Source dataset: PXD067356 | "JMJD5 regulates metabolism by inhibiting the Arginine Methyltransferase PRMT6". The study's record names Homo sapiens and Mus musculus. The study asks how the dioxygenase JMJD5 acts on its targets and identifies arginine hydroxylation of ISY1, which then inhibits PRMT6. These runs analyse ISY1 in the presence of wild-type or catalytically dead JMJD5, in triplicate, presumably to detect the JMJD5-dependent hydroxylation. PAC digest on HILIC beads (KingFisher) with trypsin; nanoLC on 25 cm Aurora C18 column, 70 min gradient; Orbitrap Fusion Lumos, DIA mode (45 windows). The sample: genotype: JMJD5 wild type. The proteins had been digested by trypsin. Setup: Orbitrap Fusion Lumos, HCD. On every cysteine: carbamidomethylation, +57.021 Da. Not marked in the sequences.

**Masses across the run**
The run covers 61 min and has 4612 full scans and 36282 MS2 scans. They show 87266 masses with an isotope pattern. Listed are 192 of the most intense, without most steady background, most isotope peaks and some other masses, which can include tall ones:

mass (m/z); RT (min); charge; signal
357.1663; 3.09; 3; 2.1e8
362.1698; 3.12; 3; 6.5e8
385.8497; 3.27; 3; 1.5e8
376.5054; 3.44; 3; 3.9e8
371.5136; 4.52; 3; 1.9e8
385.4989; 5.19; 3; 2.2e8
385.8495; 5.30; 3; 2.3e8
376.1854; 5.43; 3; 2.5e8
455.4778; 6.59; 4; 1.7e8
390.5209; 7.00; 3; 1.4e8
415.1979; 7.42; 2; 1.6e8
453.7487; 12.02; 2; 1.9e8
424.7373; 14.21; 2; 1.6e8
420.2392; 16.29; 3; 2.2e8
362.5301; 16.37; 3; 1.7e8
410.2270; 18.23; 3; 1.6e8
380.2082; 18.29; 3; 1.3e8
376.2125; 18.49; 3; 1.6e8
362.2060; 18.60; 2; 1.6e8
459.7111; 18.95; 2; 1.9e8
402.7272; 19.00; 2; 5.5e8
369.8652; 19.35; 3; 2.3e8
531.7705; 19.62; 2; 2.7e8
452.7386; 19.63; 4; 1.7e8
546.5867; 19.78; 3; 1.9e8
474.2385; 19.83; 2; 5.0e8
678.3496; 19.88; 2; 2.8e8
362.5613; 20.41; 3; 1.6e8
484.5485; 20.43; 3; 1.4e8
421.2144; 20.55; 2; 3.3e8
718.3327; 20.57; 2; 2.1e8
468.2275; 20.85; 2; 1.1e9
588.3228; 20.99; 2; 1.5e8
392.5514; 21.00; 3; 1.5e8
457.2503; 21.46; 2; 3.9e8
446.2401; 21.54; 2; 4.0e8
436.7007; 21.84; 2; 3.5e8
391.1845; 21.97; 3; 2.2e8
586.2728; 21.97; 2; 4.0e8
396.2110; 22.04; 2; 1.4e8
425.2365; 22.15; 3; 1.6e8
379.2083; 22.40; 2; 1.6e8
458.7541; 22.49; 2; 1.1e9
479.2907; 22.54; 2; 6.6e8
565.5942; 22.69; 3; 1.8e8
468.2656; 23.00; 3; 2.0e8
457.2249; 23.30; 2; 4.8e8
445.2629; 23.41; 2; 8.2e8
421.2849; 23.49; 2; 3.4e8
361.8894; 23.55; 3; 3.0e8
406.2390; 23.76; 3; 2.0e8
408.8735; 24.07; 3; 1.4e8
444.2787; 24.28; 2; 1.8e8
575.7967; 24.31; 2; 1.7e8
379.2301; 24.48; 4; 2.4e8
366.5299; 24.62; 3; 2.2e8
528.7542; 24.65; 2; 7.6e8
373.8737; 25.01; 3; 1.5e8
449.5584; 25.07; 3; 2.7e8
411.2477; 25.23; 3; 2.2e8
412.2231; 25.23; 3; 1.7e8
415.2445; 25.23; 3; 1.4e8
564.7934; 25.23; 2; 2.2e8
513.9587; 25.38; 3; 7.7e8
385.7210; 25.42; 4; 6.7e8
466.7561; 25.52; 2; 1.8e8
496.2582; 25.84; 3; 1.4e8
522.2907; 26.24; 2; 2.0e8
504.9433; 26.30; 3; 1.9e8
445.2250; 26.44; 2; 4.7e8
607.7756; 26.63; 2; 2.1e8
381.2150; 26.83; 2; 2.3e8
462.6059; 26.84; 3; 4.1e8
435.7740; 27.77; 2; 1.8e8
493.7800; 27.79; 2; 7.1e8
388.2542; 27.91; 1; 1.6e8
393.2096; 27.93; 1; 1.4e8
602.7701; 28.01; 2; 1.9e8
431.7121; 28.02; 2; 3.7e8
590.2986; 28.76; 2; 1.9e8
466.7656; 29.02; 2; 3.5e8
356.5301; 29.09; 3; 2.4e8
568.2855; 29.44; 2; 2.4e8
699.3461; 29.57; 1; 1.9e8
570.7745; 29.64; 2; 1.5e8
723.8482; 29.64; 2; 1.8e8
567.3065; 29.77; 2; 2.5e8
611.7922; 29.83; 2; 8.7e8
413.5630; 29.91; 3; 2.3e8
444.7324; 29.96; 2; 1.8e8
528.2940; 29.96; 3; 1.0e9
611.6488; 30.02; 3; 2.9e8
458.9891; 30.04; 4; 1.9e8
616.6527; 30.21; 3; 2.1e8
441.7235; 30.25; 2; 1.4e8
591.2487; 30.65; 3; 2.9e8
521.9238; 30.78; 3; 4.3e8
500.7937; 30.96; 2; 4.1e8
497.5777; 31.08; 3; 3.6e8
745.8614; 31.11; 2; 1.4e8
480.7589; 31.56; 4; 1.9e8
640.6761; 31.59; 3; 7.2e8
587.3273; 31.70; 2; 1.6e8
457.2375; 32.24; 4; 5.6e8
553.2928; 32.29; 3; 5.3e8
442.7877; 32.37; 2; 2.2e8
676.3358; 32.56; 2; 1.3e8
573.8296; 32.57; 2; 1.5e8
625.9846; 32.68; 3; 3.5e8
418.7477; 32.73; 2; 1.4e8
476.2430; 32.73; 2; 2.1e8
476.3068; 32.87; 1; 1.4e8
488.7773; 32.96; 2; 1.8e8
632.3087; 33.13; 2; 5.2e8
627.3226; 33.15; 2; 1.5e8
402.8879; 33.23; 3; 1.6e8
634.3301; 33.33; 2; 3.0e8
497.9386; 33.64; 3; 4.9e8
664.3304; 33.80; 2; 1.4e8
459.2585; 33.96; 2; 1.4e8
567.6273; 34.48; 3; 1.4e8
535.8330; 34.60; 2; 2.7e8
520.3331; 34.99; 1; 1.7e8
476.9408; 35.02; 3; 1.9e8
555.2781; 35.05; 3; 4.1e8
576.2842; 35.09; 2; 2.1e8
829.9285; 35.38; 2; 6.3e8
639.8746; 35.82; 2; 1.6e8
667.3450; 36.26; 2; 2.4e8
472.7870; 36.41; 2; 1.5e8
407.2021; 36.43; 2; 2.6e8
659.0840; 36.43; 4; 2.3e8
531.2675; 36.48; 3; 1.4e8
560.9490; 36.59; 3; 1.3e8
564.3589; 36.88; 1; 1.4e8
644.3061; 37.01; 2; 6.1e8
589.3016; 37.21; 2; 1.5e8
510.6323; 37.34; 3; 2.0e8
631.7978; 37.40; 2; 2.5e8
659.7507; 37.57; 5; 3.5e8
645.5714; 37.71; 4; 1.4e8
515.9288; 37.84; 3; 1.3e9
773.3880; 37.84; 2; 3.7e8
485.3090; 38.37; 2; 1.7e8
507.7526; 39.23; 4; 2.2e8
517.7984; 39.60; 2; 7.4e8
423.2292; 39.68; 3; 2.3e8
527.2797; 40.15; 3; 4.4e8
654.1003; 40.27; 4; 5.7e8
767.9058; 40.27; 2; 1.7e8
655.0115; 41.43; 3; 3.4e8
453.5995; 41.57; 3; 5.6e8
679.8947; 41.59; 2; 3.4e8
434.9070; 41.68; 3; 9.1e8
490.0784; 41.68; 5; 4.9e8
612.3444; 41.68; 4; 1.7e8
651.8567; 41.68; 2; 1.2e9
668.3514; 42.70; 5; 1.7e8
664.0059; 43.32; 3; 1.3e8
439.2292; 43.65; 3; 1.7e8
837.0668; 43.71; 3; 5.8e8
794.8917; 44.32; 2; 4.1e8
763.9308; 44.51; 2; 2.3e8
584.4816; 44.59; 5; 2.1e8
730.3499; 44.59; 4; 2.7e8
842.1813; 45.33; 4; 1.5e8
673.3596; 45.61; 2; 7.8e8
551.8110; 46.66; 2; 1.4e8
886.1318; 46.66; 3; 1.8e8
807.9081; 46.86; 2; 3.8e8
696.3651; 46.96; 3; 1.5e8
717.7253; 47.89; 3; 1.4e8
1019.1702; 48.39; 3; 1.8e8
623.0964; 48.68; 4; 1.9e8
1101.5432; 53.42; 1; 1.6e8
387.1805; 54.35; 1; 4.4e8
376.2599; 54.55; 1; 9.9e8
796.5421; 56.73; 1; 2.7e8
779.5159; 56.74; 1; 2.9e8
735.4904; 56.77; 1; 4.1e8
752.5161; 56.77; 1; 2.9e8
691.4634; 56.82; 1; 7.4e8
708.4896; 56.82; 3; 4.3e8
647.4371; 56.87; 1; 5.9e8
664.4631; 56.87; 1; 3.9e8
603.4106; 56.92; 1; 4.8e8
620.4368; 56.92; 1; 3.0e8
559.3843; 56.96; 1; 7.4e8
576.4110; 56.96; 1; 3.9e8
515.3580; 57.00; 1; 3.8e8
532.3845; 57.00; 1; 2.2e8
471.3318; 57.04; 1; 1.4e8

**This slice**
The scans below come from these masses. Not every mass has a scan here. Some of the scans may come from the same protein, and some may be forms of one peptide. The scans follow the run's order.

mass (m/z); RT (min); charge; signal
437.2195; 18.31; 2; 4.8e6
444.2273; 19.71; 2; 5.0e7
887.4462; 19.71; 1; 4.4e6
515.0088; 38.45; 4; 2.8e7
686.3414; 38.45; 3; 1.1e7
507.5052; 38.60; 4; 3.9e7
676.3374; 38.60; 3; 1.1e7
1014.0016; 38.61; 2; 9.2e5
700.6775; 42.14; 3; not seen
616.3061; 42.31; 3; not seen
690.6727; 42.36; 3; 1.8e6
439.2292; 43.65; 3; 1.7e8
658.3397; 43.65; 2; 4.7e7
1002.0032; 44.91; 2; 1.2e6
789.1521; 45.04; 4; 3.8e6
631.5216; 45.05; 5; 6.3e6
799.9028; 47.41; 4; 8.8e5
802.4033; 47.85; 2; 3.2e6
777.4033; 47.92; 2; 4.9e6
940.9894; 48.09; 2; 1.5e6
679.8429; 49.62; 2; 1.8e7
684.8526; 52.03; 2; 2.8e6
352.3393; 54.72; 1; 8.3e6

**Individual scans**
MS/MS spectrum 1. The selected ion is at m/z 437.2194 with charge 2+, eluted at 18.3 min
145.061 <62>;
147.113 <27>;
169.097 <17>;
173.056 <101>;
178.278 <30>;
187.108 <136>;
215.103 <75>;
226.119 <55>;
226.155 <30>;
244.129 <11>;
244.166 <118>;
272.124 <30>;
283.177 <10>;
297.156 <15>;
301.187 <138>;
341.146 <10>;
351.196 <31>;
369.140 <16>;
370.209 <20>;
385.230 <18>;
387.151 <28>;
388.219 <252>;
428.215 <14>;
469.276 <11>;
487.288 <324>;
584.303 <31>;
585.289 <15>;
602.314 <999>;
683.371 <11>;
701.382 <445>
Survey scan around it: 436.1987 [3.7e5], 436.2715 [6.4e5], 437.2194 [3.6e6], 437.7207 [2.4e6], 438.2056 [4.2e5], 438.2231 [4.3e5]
First choice: GDVDVSGPK 99%
Protein: Neuroblast differentiation-associated protein AHNAK (AHNAK, Q09666)
Peak annotations:
145.061  a2
147.113  y1
169.097  int. VS-H2O
173.056  b2
187.108  int. VS
215.103  int. DV
226.155  y2-H2O
244.129  a3
244.166  y2
272.124  b3
283.177  y3-H2O
301.187  y3
351.196  y7^2+
369.140  b4-H2O
370.209  y4-H2O
387.151  b4
388.219  y4
428.215  parent-H2O^2+
469.276  y5-H2O
487.288  y5
584.303  y6-H2O
585.289  y6-NH3
602.314  y6
683.371  y7-H2O
701.382  y7

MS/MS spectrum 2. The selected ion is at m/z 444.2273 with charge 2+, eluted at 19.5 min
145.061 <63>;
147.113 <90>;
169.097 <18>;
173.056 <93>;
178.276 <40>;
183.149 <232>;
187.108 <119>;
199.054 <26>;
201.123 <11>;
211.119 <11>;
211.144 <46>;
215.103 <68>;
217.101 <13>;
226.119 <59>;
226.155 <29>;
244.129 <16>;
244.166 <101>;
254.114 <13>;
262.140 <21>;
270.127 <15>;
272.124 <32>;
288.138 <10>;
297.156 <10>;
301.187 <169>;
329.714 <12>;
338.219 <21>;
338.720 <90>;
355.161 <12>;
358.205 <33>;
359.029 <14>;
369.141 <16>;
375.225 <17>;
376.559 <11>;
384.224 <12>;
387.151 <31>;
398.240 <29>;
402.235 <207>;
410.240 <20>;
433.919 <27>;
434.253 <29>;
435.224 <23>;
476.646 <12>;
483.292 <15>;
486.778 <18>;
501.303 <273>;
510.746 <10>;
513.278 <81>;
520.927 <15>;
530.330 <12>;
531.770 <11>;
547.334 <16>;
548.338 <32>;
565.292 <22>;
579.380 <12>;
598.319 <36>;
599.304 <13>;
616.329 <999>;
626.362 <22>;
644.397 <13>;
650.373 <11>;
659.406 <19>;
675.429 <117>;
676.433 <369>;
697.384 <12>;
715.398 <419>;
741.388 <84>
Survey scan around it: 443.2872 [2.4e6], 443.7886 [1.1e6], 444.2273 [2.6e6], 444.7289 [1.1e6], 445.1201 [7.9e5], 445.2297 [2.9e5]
First choice: GDVDVTGPK 98%
Protein: Neuroblast differentiation-associated protein AHNAK (AHNAK, Q09666)
Peak annotations:
145.061  a2
147.113  y1
173.056  b2
187.108  int. DV-CO
201.123  int. VT
215.103  int. DV
226.155  y2-H2O
244.129  a3
244.166  y2
254.114  b3-H2O
272.124  b3
301.187  y3
358.205  y7^2+
369.141  b4-H2O
384.224  y4-H2O
387.151  b4
402.235  y4
435.224  parent-H2O^2+
483.292  y5-H2O
501.303  y5
598.319  y6-H2O
599.304  y6-NH3
616.329  y6
697.384  y7-H2O
715.398  y7
Looks chimeric with: ARIGDLDK [z=2] - y2 262.140, y3 375.225, b5 513.278, b6 626.362, b7 741.388

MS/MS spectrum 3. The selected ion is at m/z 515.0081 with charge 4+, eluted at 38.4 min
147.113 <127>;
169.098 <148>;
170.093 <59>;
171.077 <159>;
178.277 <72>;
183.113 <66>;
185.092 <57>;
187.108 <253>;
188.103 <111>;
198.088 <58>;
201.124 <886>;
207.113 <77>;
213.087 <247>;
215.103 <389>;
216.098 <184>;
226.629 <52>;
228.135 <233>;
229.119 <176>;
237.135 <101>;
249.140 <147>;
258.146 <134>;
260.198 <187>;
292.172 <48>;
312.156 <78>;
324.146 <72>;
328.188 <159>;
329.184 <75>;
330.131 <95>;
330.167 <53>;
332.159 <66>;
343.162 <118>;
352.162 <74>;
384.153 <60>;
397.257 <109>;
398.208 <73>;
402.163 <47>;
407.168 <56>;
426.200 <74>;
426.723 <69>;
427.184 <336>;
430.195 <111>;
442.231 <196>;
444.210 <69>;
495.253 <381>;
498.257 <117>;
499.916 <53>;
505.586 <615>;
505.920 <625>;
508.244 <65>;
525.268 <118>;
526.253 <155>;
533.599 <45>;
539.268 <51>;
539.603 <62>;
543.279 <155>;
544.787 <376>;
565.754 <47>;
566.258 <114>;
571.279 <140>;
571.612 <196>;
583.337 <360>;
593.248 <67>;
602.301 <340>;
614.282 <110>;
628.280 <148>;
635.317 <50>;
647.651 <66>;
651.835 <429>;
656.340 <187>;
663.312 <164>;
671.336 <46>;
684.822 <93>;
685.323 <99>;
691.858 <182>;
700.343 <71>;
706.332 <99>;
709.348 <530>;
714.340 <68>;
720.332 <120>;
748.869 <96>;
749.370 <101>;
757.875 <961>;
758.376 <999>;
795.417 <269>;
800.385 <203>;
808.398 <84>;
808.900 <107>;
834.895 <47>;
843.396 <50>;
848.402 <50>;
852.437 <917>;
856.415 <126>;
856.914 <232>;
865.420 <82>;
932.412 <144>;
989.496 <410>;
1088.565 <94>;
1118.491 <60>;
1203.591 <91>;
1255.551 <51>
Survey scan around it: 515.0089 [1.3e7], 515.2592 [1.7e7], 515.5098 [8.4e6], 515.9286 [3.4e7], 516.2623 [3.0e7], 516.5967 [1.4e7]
First choice: VDINTPDVDVHGPDWHLK 99%
Protein: Neuroblast differentiation-associated protein AHNAK (AHNAK, Q09666)
Peak annotations:
147.113  y1
185.092  int. PD-CO
187.108  a2
188.103  int. NT-CO
198.088  int. NT-H2O
201.124  int. DI-CO
213.087  int. PD
215.103  b2
216.098  int. NT
228.135  int. IN
229.119  int. DI
237.135  int. VH
260.198  y2
292.172  y4^2+
312.156  int. PDV
324.146  int. WH
328.188  b3
329.184  int. INT
330.131  int. DVD
343.162  int. DIN
352.162  int. DVH
397.257  y3
398.208  y6^2+
407.168  int. HGPD
426.723  y7^2+
427.184  int. PDVD
442.231  b4
444.210  int. DINT
495.253  y8^2+
505.586  y13^3+
505.920  y13^3+ M+1
525.268  b5-H2O
526.253  b5-NH3
539.268  y14^3+
539.603  y14^3+ M+1
543.279  b5
544.787  y9^2+
583.337  y4
602.301  y10^2+
651.835  y11^2+
663.312  int. PDVDVH
700.343  y12-H2O^2+
709.348  y12^2+
748.869  y13-H2O^2+
749.370  y13-H2O^2+ M+1
757.875  y13^2+
758.376  y13^2+ M+1
795.417  y6
808.398  y14^2+
808.900  y14^2+ M+1
852.437  y7
856.415  y15-H2O^2+
856.914  y15-NH3^2+
865.420  y15^2+
989.496  y8
1088.565  y9
1203.591  y10

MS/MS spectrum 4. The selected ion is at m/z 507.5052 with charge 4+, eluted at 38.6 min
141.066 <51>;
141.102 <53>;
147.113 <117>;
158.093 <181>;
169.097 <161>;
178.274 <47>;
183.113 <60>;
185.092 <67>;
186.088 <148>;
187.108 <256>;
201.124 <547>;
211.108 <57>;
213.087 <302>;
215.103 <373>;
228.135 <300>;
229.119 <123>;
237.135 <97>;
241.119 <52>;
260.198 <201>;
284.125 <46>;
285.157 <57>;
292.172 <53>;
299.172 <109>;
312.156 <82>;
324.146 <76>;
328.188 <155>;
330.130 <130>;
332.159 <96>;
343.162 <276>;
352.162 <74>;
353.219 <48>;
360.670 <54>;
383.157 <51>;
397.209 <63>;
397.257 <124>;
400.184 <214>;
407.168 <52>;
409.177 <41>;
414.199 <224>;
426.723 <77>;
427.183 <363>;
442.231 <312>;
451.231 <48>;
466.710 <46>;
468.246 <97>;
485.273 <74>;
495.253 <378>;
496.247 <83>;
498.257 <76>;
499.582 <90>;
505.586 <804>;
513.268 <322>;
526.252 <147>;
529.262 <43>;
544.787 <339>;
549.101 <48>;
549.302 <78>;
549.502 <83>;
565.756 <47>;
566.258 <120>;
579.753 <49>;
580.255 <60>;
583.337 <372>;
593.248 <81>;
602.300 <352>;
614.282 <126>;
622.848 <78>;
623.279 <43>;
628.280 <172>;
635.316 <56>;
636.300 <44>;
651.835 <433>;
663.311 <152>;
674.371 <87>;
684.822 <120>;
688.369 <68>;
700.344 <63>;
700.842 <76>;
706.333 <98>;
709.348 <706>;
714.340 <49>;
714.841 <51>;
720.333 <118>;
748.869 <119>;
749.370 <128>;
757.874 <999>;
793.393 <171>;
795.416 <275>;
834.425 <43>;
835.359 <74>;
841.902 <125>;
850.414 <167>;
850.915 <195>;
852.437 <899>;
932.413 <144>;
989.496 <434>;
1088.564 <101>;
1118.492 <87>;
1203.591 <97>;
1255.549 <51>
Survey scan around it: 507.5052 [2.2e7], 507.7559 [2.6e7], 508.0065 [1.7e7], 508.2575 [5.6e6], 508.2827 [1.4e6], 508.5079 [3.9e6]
First choice: VDINAPDVDVHGPDWHLK 99%
Protein: Neuroblast differentiation-associated protein AHNAK (AHNAK, Q09666)
Peak annotations:
141.102  int. AP-CO
147.113  y1
158.093  int. NA-CO
169.097  int. AP
185.092  int. PD-CO
186.088  int. NA
187.108  a2
201.124  int. DI-CO
213.087  int. PD
215.103  b2
228.135  int. IN
229.119  int. DI
237.135  int. VH
260.198  y2
284.125  int. APD
292.172  y4^2+
299.172  int. INA
312.156  int. PDV
324.146  int. WH
328.188  b3
330.130  int. DVD
343.162  int. DIN
352.162  int. DVH
397.257  y3
407.168  int. HGPD
414.199  int. DINA
426.723  y7^2+
427.183  int. PDVD
442.231  b4
451.231  int. VDVH
485.273  a5
495.253  y8^2+
496.247  b5-NH3
505.586  y13^3+
513.268  b5
526.252  int. PDVDV
529.262  y14^3+
544.787  y9^2+
583.337  y4
602.300  y10^2+
651.835  y11^2+
663.311  int. PDVDVH
700.344  y12-H2O^2+
700.842  y12-NH3^2+
709.348  y12^2+
748.869  y13-H2O^2+
749.370  y13-H2O^2+ M+1
757.874  y13^2+
793.393  y14^2+
795.416  y6
834.425  y7-H2O
841.902  y15-NH3^2+
850.414  y15^2+
850.915  y15^2+ M+1
852.437  y7
989.496  y8
1088.564  y9
1203.591  y10

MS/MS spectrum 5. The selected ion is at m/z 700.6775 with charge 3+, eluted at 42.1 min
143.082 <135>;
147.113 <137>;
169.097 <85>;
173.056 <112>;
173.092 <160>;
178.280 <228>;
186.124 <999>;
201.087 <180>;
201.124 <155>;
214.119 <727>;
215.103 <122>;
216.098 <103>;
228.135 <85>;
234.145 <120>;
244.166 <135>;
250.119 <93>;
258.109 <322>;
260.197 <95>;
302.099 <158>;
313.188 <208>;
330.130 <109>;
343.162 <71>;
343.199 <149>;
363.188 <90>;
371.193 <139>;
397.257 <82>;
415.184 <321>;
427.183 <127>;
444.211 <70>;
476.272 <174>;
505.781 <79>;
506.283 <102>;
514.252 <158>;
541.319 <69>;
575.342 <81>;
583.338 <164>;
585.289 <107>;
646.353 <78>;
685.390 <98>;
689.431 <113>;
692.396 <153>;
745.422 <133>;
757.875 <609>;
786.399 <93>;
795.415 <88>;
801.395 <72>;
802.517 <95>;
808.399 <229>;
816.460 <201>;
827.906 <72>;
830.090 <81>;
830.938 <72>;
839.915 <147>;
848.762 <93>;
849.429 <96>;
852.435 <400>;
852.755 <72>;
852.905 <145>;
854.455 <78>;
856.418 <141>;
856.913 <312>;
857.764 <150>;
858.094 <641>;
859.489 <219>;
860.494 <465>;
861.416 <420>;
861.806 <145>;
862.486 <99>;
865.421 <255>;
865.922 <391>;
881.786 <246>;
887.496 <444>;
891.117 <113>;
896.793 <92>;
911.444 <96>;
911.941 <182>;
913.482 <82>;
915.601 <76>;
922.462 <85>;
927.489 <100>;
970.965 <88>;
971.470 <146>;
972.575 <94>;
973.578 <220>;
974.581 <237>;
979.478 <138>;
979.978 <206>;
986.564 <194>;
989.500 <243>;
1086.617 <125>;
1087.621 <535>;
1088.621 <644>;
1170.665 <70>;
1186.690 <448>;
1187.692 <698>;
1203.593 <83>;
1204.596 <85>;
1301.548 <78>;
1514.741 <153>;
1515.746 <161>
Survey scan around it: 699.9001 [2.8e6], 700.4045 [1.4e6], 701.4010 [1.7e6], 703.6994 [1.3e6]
Compared with scan 3, this peptide measures about 43.01 Da heavier. The peaks in common include that scan's y4, y6, y7, y8, y10, y13^2+, y14^2+ and y15^2+. Moved by the same mass: scan 3's b2 to 258.109, b3 to 371.193.
First choice: (+43.01)-VDINTPDVDVHGPDWHLK 90%
Protein: Neuroblast differentiation-associated protein AHNAK (AHNAK, Q09666)
Peak annotations:
143.082  b1
147.113  y1
258.109  b2
260.197  y2
330.130  int. DVD
343.162  int. DIN
343.199  a3
371.193  b3
397.257  y3
427.183  int. PDVD
444.211  int. DINT
583.338  y4
757.875  y13^2+
795.415  y6
808.399  y14^2+
852.435  y7
856.418  y15-H2O^2+
856.913  y15-NH3^2+
865.421  y15^2+
865.922  y15^2+ M+1
970.965  y17-NH3^2+
971.470  y17-NH3^2+ M+1
979.478  y17^2+
979.978  y17^2+ M+1
989.500  y8
1203.593  y10
1204.596  y10 M+1
1514.741  y13
1515.746  y13 M+1

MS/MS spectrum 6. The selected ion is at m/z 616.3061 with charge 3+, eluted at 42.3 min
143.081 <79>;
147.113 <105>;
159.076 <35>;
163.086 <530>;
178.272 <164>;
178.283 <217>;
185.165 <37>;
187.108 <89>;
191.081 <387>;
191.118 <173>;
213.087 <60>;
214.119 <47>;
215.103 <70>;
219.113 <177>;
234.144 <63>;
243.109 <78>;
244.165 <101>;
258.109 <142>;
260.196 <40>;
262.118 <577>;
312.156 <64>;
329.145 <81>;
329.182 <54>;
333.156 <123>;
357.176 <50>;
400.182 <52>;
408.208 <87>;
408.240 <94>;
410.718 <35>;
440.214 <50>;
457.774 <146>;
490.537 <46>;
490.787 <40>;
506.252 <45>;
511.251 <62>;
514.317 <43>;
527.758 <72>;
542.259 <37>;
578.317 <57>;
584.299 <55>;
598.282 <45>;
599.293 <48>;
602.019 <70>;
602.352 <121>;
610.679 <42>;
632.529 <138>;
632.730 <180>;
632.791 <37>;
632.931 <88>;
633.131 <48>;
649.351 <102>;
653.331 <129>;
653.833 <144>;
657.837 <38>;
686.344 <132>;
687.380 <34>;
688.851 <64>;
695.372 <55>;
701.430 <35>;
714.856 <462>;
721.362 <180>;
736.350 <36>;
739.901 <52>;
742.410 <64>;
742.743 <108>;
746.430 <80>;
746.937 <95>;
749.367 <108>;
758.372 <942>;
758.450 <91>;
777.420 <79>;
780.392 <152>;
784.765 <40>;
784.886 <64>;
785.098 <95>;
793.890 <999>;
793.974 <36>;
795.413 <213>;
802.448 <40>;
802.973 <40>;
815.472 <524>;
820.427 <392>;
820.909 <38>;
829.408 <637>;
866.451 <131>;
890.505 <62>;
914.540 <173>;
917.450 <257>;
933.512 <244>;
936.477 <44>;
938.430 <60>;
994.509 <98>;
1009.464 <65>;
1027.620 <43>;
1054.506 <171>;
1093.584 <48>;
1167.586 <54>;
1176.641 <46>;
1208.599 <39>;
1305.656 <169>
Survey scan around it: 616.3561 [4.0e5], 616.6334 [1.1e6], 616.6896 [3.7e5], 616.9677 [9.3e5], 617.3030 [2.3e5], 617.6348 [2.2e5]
First choice: (+43.01)-VDVNAPDVQAPDWHLK 40% / something unlisted 60%
Protein: Neuroblast differentiation-associated protein AHNAK (AHNAK, Q09666), if the peptide is right
Peak annotations:
143.081  b1
147.113  y1
258.109  b2
260.196  y2
329.182  a3
357.176  b3
542.259  b5
653.331  y11^2+
653.833  y11^2+ M+1
688.851  y12^2+
795.413  y6
866.451  y7
994.509  y8
1093.584  y9
1208.599  y10
1305.656  y11

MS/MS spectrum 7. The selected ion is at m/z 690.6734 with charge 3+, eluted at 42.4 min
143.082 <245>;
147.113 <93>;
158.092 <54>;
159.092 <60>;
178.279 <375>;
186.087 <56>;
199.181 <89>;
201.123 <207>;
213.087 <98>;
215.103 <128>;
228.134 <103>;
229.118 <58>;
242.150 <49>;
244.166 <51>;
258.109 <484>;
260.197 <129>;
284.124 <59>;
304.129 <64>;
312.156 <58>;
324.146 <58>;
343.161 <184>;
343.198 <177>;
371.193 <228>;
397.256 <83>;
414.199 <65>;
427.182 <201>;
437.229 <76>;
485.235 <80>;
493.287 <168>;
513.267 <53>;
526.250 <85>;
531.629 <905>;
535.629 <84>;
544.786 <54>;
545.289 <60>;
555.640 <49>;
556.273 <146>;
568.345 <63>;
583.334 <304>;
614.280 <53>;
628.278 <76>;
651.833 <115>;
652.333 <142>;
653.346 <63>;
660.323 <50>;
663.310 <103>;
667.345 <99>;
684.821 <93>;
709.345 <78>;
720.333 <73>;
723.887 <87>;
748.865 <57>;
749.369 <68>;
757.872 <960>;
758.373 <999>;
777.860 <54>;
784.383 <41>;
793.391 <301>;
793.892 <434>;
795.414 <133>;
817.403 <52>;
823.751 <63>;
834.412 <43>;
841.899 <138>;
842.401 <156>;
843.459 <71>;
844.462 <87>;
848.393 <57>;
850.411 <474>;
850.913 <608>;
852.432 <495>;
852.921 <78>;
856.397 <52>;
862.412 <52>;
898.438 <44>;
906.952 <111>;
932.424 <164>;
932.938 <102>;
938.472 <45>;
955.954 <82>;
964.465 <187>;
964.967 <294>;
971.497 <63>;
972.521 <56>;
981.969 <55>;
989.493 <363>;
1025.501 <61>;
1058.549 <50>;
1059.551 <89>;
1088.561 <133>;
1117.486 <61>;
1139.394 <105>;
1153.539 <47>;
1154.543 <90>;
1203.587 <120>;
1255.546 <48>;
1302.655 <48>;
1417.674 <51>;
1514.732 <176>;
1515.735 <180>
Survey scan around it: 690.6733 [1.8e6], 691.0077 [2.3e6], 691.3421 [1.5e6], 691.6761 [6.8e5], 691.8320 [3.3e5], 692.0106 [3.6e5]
Compared with scan 4, this peptide measures about 43.01 Da heavier. Recurring here: that scan's y9, y9^2+, y10, y11^2+, y12^2+, y13^2+, y14^2+ and y15^2+. Shifted by that mass: that scan's b2 to 258.109, b3 to 371.193, b4 to 485.235, b5 to 556.273.
First choice: (+43.01)-VDINAPDVDVHGPDWHLK 85% / something unlisted 15%
Protein: Neuroblast differentiation-associated protein AHNAK (AHNAK, Q09666)
Peak annotations:
143.082  b1
147.113  y1
158.092  int. NA-CO
159.092  imm. W
186.087  int. NA
201.123  int. DI-CO
213.087  int. PD
215.103  int. DV
228.134  int. IN
229.118  int. DI
258.109  b2
260.197  y2
284.124  int. APD
312.156  int. PDV
324.146  int. WH
343.161  int. DIN
343.198  a3
371.193  b3
397.256  y3
414.199  int. DINA
427.182  int. PDVD
437.229  int. WHL
485.235  b4
526.250  int. PDVDV
544.786  y9^2+
545.289  y9^2+ M+1
556.273  b5
583.334  y4
651.833  y11^2+
652.333  y11^2+ M+1
663.310  int. PDVDVH
709.345  y12^2+
748.865  y13-H2O^2+
749.369  y13-H2O^2+ M+1
757.872  y13^2+
758.373  y13^2+ M+1
784.383  y14-H2O^2+
793.391  y14^2+
793.892  y14^2+ M+1
795.414  y6
841.899  y15-NH3^2+
842.401  y15-NH3^2+ M+1
850.411  y15^2+
850.913  y15^2+ M+1
852.432  y7
898.438  y16-NH3^2+
906.952  y16^2+
955.954  y17-NH3^2+
964.465  y17^2+
964.967  y17^2+ M+1
989.493  y8
1088.561  y9
1203.587  y10
1302.655  y11
1417.674  y12
1514.732  y13
1515.735  y13 M+1

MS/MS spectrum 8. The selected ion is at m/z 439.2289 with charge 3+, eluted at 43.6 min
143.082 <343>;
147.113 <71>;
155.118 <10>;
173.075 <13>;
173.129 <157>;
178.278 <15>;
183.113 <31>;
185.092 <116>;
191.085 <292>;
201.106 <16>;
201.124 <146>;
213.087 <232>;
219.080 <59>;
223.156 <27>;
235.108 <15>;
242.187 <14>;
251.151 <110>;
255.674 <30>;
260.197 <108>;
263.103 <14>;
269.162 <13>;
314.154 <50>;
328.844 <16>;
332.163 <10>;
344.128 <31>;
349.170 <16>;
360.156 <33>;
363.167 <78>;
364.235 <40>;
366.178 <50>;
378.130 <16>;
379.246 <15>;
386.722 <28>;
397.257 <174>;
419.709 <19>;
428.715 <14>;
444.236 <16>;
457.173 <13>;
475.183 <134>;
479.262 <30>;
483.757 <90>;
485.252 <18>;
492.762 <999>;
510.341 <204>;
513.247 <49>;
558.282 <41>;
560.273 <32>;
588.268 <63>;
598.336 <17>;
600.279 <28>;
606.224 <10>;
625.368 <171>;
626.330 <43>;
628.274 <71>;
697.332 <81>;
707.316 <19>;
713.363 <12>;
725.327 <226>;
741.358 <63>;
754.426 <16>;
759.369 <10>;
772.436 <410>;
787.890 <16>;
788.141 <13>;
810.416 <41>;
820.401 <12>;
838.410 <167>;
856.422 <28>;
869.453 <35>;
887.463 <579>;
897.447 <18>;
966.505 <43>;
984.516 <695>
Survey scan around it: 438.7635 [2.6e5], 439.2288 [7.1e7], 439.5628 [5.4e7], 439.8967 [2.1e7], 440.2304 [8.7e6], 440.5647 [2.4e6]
First choice: ISMPDFDLHLK 99%
Protein: Neuroblast differentiation-associated protein AHNAK (AHNAK, Q09666)
Peak annotations:
147.113  y1
173.129  a2
183.113  b2-H2O
185.092  int. PD-CO
191.085  int. SM-CO
201.124  b2
213.087  int. PD
219.080  int. SM
223.156  int. LH-CO
235.108  int. DF-CO
242.187  y2-H2O
251.151  int. LH
255.674  y4^2+
260.197  y2
263.103  int. DF
314.154  b3-H2O
328.844  y8^3+
332.163  b3
344.128  int. MPD
360.156  int. PDF
364.235  int. LHL
366.178  int. DLH
378.130  int. DFD
379.246  y3-H2O
386.722  y6^2+
397.257  y3
444.236  y7^2+
475.183  int. PDFD
479.262  int. DLHL
483.757  y8-H2O^2+
492.762  y8^2+
510.341  y4
513.247  int. FDLH
558.282  y9^2+
588.268  int. PDFDL
625.368  y5
725.327  int. PDFDLH
754.426  y6-H2O
772.436  y6
869.453  y7-H2O
887.463  y7
966.505  y8-H2O
984.516  y8

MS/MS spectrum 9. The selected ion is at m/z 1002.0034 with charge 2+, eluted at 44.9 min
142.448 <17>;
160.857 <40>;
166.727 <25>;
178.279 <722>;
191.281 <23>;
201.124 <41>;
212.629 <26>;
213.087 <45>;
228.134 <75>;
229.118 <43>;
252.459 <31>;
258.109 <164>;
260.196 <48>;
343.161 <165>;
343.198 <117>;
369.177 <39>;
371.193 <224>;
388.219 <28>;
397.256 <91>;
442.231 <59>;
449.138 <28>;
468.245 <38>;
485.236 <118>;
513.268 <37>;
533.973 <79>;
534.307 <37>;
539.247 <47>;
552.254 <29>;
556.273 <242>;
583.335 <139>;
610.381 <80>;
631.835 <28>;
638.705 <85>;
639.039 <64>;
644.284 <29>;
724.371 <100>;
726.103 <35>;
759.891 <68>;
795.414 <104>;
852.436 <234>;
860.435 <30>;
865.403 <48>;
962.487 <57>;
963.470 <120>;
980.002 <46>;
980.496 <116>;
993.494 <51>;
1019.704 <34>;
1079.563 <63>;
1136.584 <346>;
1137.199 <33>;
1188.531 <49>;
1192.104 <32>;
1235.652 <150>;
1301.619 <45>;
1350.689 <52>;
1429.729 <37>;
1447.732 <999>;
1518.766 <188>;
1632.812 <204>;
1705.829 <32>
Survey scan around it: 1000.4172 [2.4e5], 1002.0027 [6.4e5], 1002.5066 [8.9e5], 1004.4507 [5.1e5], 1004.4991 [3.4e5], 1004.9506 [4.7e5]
First choice: (+43.01)-VDINAPDVGVQGPDWHLK 80% / something unlisted 20%
Protein: Neuroblast differentiation-associated protein AHNAK (AHNAK, Q09666), if the peptide is right
Peak annotations:
201.124  int. DI-CO
213.087  int. PD
228.134  int. IN
229.118  int. DI
258.109  b2
260.196  y2
343.161  int. DIN
343.198  a3
369.177  int. PDVG
371.193  b3
397.256  y3
468.245  int. PDVGV
485.236  b4
539.247  b5-NH3
552.254  int. DWHL
556.273  b5
583.335  y4
724.371  y13^2+
759.891  y14^2+
795.414  y6
852.436  y7
962.487  y8-H2O
963.470  y8-NH3
980.496  y8
993.494  parent-NH3^2+
1079.563  y9
1136.584  y10
1235.652  y11
1350.689  y12
1429.729  y13-H2O
1447.732  y13
1518.766  y14
1632.812  y15

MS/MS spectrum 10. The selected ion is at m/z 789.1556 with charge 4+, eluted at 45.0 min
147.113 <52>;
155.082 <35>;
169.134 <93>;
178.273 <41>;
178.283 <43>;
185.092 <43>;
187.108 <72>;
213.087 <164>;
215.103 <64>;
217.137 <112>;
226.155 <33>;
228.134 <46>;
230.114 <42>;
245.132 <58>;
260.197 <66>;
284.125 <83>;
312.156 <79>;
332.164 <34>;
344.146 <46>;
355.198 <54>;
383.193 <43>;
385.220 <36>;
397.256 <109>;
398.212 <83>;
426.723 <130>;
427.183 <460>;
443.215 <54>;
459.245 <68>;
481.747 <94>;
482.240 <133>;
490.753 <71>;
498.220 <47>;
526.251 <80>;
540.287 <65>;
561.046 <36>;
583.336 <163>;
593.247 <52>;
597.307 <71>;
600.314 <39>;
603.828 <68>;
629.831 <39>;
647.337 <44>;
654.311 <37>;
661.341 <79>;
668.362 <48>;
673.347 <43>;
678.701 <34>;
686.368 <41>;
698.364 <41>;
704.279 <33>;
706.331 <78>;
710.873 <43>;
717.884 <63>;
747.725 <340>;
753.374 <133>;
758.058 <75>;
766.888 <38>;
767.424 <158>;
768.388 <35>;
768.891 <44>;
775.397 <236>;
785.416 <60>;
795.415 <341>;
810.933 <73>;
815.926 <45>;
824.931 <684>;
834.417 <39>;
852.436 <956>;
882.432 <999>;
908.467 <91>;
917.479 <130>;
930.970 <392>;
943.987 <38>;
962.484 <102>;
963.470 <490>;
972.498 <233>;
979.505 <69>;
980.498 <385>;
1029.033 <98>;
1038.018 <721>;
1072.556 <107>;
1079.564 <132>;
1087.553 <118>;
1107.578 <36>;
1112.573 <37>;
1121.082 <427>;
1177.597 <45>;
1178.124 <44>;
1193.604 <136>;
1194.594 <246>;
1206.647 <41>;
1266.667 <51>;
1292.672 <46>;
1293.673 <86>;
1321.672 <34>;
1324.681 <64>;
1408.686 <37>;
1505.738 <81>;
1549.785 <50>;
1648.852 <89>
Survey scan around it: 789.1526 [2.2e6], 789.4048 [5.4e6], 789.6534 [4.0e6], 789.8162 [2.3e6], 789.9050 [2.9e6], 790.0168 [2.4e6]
First choice: GPEVDIRDPKVDIDVPDVDVQGPDWHLK 99%
Protein: Neuroblast differentiation-associated protein AHNAK (AHNAK, Q09666)
Peak annotations:
147.113  y1
155.082  b2
185.092  int. DP-CO
187.108  int. VD-CO
213.087  int. DP
215.103  int. VD
226.155  int. PK
228.134  int. VQ
260.197  y2
284.125  b3
312.156  int. DVP
344.146  int. EVD
355.198  a4
383.193  b4
385.220  int. DIR
397.256  y3
398.212  y6^2+
426.723  y7^2+
427.183  int. DVPD
443.215  int. VDID
481.747  y8-H2O^2+
482.240  y8-NH3^2+
490.753  y8^2+
498.220  b5
526.251  int. PDVDV
540.287  y9^2+
583.336  y4
603.828  b11^2+
647.337  y11^2+
654.311  int. PDVDVQ
661.341  b12^2+
668.362  int. PKVDID
698.364  y5
717.884  b13^2+
753.374  y13^2+
758.058  y20^3+
766.888  b14-NH3^2+
775.397  b14^2+
795.415  y6
815.926  b15-H2O^2+
824.931  b15^2+
852.436  y7
882.432  b8
930.970  b17^2+
962.484  y8-H2O
963.470  y8-NH3
980.498  y8
1038.018  b19^2+
1079.564  y9
1087.553  b20^2+
1107.578  b10
1194.594  y10
1206.647  b11
1293.673  a12
1321.672  b12
1408.686  y12
1505.738  y13
1549.785  b14
1648.852  b15

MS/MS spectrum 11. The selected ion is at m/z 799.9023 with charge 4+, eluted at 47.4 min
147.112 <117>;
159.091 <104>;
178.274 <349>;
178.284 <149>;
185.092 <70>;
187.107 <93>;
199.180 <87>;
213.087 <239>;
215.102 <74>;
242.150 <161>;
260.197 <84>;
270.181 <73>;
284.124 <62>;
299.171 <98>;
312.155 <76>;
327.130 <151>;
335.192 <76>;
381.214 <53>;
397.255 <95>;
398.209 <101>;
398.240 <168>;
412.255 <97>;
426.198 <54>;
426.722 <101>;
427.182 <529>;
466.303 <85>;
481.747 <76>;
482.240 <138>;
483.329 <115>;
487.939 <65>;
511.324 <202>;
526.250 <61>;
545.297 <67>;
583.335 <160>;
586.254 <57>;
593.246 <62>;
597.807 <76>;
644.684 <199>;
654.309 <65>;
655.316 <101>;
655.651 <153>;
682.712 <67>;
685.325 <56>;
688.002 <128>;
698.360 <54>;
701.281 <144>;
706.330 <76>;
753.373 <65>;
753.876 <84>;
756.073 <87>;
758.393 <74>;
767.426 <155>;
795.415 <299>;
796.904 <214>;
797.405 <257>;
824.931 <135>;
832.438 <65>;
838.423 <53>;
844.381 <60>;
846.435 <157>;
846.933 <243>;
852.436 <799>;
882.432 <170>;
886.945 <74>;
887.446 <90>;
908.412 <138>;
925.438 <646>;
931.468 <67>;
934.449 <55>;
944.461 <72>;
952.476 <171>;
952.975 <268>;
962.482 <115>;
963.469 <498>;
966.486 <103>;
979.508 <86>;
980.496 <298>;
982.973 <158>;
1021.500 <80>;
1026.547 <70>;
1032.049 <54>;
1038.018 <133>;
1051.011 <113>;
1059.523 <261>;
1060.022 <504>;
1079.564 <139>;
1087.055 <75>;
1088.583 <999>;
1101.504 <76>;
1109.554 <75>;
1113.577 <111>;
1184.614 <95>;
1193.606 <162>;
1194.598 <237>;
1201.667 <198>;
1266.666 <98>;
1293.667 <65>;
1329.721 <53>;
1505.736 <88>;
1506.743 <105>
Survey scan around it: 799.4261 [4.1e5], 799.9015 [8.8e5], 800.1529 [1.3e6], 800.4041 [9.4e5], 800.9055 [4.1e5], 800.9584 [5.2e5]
Compared with scan 10, the neutral mass is about 42.99 Da heavier. Shared peaks include that scan's y6^2+, y7, y7^2+, y8, y9, y10, y13 and y13^2+. Shifted by that mass, divided by the ion's charge: scan 10's b8 to 925.438, b14^2+ to 796.904, b15^2+ to 846.435, b17^2+ to 952.476, b19^2+ to 1059.523.
First choice: (+43.01)-GPEVDIRDPKVDIDVPDVDVQGPDWHLK 90%
Protein: Neuroblast differentiation-associated protein AHNAK (AHNAK, Q09666)
Peak annotations:
147.112  y1
159.091  imm. W
260.197  y2
312.155  int. DVP
327.130  b3
397.255  y3
398.209  y6^2+
426.198  b4
426.722  y7^2+
427.182  int. DVPD
481.747  y8-H2O^2+
482.240  y8-NH3^2+
526.250  int. PDVDV
583.335  y4
654.309  b6
698.360  y5
753.373  y13^2+
753.876  y13^2+ M+1
795.415  y6
796.904  b14^2+
797.405  b14^2+ M+1
846.435  b15^2+
846.933  b15^2+ M+1
852.436  y7
908.412  b8-NH3
925.438  b8
952.476  b17^2+
952.975  b17^2+ M+1
962.482  y8-H2O
963.469  y8-NH3
980.496  y8
1051.011  b19-NH3^2+
1059.523  b19^2+
1060.022  b19^2+ M+1
1079.564  y9
1194.598  y10
1293.667  y11
1505.736  y13
1506.743  y13 M+1

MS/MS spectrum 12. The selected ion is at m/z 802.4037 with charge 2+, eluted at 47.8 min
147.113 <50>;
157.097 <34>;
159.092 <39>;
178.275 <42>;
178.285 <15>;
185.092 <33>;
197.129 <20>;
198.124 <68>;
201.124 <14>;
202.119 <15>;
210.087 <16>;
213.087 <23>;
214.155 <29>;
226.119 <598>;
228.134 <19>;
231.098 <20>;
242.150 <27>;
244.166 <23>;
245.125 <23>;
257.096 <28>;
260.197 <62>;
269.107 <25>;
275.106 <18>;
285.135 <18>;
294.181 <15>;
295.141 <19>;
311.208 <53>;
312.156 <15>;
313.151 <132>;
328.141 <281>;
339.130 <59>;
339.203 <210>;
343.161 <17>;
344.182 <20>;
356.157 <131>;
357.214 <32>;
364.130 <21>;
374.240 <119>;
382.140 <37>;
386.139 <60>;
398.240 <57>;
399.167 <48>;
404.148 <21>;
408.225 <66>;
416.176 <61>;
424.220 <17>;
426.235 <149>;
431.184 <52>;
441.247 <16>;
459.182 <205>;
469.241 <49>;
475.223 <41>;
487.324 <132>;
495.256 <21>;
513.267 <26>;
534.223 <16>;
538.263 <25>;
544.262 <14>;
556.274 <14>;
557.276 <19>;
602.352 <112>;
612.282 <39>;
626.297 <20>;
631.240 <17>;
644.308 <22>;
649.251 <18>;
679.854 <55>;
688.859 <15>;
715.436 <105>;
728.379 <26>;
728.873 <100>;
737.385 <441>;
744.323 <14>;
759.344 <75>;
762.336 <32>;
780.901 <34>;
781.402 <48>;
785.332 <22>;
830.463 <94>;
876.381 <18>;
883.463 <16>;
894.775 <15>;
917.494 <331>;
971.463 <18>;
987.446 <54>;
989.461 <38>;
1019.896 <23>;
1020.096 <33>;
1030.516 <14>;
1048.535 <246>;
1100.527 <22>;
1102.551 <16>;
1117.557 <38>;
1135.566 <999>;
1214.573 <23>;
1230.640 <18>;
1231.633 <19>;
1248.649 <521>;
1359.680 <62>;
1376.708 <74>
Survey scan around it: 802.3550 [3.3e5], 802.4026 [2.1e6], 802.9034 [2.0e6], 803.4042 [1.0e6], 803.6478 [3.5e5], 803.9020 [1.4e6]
First choice: (+43.01)-SPQISMSDIDLNLK 85% / something unlisted 15%
Protein: Neuroblast differentiation-associated protein AHNAK (AHNAK, Q09666)
Peak annotations:
147.113  y1
198.124  int. PQ-CO
201.124  int. IS
210.087  b2-H2O
214.155  int. QI-CO
226.119  int. PQ
228.134  int. LN
242.150  int. QI
260.197  y2
339.130  b3-NH3
339.203  int. PQI
343.161  int. DLN
356.157  b3
357.214  y3-NH3
374.240  y3
426.235  int. PQIS
441.247  a4
469.241  b4
487.324  y4
538.263  b5-H2O
556.274  b5
557.276  int. PQISM
602.352  y5
644.308  int. PQISMS
679.854  y12-H2O^2+
688.859  y12^2+
715.436  y6
728.379  y13-H2O^2+
728.873  y13-NH3^2+
737.385  y13^2+
830.463  y7
917.494  y8
1030.516  y9-H2O
1048.535  y9
1117.557  y10-H2O
1135.566  y10
1230.640  y11-H2O
1231.633  y11-NH3
1248.649  y11
1359.680  y12-NH3
1376.708  y12

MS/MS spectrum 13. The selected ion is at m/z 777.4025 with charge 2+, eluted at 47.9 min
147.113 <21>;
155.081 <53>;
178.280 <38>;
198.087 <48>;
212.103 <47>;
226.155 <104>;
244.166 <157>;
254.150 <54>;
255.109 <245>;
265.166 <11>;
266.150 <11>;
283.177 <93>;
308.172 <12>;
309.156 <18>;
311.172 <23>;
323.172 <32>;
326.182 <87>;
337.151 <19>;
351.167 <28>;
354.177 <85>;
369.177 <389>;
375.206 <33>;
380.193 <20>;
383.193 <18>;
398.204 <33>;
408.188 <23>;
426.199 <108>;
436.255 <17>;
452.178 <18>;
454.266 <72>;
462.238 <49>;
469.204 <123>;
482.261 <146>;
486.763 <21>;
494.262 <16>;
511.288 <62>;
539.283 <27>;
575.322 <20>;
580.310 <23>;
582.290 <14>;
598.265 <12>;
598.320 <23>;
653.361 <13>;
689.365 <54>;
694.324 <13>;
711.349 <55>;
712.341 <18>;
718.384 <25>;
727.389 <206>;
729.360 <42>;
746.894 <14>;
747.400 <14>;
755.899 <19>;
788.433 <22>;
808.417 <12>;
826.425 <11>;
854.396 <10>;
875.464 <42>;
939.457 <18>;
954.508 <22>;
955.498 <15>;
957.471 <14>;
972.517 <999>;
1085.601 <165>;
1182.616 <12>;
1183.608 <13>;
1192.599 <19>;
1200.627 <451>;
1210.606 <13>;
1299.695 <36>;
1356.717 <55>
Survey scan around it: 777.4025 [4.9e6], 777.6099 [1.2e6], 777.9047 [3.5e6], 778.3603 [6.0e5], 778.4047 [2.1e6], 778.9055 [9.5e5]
First choice: (+43.01)-GPGVDLPSVNLSMPK 85% / something unlisted 15%
Protein: Neuroblast differentiation-associated protein AHNAK (AHNAK, Q09666)
Peak annotations:
147.113  y1
155.081  int. PG
198.087  b2
226.155  y2-H2O
244.166  y2
254.150  int. PGV
255.109  b3
326.182  a4
354.177  b4
369.177  int. PGVD
375.206  y3
398.204  int. PSVN
462.238  y4
469.204  b5
482.261  int. PGVDL
486.763  y9^2+
511.288  int. PSVNL
575.322  y5
582.290  b6
598.320  int. PSVNLS
689.365  y6
718.384  y14-H2O^2+
727.389  y14^2+
788.433  y7
875.464  y8
954.508  y9-H2O
955.498  y9-NH3
972.517  y9
1085.601  y10
1182.616  y11-H2O
1183.608  y11-NH3
1200.627  y11
1299.695  y12
1356.717  y13

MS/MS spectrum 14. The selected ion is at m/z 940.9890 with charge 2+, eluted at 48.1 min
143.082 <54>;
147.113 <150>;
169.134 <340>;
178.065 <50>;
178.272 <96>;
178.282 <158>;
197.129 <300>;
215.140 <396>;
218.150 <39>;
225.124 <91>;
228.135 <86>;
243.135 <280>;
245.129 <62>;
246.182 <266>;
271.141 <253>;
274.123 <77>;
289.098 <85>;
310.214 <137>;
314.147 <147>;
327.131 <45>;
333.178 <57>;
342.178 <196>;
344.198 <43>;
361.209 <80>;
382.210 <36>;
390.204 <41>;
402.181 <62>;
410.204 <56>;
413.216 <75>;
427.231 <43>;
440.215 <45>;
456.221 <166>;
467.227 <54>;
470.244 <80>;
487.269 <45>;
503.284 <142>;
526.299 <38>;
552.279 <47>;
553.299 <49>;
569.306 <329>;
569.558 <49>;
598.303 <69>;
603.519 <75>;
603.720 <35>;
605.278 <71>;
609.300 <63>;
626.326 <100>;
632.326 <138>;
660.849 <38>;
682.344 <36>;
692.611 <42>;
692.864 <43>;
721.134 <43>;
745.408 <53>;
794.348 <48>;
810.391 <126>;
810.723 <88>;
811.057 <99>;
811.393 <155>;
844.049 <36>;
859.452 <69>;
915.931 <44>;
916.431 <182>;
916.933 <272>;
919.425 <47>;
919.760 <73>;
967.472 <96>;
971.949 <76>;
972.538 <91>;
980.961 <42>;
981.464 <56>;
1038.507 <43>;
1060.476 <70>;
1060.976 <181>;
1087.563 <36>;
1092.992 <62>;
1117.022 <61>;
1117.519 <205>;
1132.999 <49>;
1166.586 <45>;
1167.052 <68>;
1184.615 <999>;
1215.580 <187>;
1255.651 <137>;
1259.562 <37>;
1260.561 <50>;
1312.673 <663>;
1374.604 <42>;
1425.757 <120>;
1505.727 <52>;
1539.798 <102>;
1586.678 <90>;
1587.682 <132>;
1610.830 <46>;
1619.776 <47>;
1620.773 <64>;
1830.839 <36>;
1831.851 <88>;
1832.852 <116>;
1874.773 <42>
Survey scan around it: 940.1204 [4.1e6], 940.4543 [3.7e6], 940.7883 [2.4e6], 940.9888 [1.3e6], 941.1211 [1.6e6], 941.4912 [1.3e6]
First choice: (+43.01)-VQANLGAPDINIEGLDAK 85% / something unlisted 15%
Protein: Neuroblast differentiation-associated protein AHNAK (AHNAK, Q09666)
Peak annotations:
143.082  b1
147.113  y1
218.150  y2
271.141  b2
314.147  int. QAN
333.178  y3
342.178  b3
427.231  int. QANL
440.215  int. PDIN
456.221  b4
503.284  y5
552.279  b5-NH3
553.299  int. PDINI
569.306  b5
609.300  b6-NH3
626.326  b6
632.326  y6
682.344  int. PDINIE
745.408  y7
859.452  y8
972.538  y9
1087.563  y10
1184.615  y11
1255.651  y12
1312.673  y13
1425.757  y14
1539.798  y15
1610.830  y16

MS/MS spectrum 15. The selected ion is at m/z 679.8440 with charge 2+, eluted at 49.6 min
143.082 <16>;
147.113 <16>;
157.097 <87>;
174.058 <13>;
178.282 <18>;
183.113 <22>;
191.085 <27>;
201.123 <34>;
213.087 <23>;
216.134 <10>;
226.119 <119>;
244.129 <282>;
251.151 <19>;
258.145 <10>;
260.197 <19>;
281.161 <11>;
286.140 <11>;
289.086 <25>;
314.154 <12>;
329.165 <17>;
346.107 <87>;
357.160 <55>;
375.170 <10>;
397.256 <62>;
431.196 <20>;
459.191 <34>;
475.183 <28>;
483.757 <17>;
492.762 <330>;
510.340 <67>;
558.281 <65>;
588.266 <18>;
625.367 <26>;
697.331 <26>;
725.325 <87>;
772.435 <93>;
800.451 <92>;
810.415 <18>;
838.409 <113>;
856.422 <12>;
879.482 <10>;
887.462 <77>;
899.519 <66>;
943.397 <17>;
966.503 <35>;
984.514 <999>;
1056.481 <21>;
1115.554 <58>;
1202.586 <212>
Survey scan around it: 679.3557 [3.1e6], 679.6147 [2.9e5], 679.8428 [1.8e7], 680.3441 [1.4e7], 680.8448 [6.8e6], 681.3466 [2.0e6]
Against scan 8, the neutral mass is about 43.01 Da heavier. Shared peaks include that scan's y3, y4, y5, y6, y7, y8, y8^2+ and y9^2+. Moved by the same mass: scan 8's b2 to 244.129, b3 to 375.170.
First choice: (+43.01)-ISMPDFDLHLK 85% / something unlisted 15%
Protein: Neuroblast differentiation-associated protein AHNAK (AHNAK, Q09666)
Peak annotations:
147.113  y1
157.097  b1
213.087  int. PD
216.134  a2
226.119  b2-H2O
244.129  b2
251.151  int. LH
260.197  y2
357.160  b3-H2O
375.170  b3
397.256  y3
475.183  int. PDFD
483.757  y8-H2O^2+
492.762  y8^2+
510.340  y4
558.281  y9^2+
588.266  int. PDFDL
625.367  y5
725.325  int. PDFDLH
772.435  y6
887.462  y7
966.503  y8-H2O
984.514  y8
1115.554  y9
1202.586  y10

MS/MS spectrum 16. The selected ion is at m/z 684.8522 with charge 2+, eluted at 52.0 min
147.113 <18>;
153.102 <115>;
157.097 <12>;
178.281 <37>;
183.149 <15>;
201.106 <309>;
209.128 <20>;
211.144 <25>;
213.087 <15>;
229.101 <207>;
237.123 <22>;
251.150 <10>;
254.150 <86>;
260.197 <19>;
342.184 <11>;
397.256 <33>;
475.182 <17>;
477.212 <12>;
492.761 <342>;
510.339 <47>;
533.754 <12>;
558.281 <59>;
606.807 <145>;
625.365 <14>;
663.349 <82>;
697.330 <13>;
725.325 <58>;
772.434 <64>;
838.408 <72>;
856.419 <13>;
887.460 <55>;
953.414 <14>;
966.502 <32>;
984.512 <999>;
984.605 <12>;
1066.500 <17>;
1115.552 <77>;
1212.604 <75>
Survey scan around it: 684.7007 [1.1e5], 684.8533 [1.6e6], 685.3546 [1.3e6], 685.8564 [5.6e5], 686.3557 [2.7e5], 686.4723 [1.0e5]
First choice: (+43.01)-IPMPDFDLHLK 85% / something unlisted 15%
Protein: Neuroblast differentiation-associated protein AHNAK (AHNAK, Q09666)
Peak annotations:
147.113  y1
157.097  b1
201.106  int. PM-CO
213.087  int. PD
229.101  int. PM
251.150  int. LH
254.150  b2
260.197  y2
397.256  y3
475.182  int. PDFD
492.761  y8^2+
510.339  y4
558.281  y9^2+
606.807  y10^2+
625.365  y5
725.325  int. PDFDLH
772.434  y6
887.460  y7
966.502  y8-H2O
984.512  y8
1115.552  y9
1212.604  y10

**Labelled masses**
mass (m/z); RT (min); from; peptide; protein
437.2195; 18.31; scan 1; GDVDVSGPK; AHNAK
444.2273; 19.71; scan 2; GDVDVTGPK; AHNAK
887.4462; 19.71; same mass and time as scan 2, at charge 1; GDVDVTGPK; AHNAK
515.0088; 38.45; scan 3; VDINTPDVDVHGPDWHLK; AHNAK
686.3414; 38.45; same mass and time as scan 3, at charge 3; VDINTPDVDVHGPDWHLK; AHNAK
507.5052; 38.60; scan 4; VDINAPDVDVHGPDWHLK; AHNAK
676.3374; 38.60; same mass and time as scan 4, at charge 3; VDINAPDVDVHGPDWHLK; AHNAK
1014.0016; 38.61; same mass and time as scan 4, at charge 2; VDINAPDVDVHGPDWHLK; AHNAK
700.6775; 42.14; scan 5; (+43.01)-VDINTPDVDVHGPDWHLK; AHNAK
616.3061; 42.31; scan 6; (+43.01)-VDVNAPDVQAPDWHLK (only a guess); AHNAK, if the peptide is right
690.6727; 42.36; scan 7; (+43.01)-VDINAPDVDVHGPDWHLK; AHNAK
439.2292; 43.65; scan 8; ISMPDFDLHLK; AHNAK
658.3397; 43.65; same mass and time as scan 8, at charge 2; ISMPDFDLHLK; AHNAK
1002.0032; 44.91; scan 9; (+43.01)-VDINAPDVGVQGPDWHLK (uncertain); AHNAK, if the peptide is right
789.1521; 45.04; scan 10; GPEVDIRDPKVDIDVPDVDVQGPDWHLK; AHNAK
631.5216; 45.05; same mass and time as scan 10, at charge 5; GPEVDIRDPKVDIDVPDVDVQGPDWHLK; AHNAK
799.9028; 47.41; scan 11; (+43.01)-GPEVDIRDPKVDIDVPDVDVQGPDWHLK; AHNAK
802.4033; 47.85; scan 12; (+43.01)-SPQISMSDIDLNLK; AHNAK
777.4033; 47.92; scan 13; (+43.01)-GPGVDLPSVNLSMPK; AHNAK
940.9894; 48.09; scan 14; (+43.01)-VQANLGAPDINIEGLDAK; AHNAK
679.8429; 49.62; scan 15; (+43.01)-ISMPDFDLHLK; AHNAK
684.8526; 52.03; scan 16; (+43.01)-IPMPDFDLHLK; AHNAK
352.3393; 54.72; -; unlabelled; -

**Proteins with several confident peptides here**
- Scans 1, 2, 3, 4, 5, 7, 8, 10, 11, 12, 13, 14, 15 and 16: 10 peptides of Neuroblast differentiation-associated protein AHNAK (AHNAK, Q09666). These scans cover residues 2579-2589, 2851-2859, 2963-2973, 3309-3317, 3584-3601, 4516-4529, 4624-4651, 4762-4779, 5164-5181 and 5282-5296 of its 5890 residues. Scans 6 and 9 may belong here too.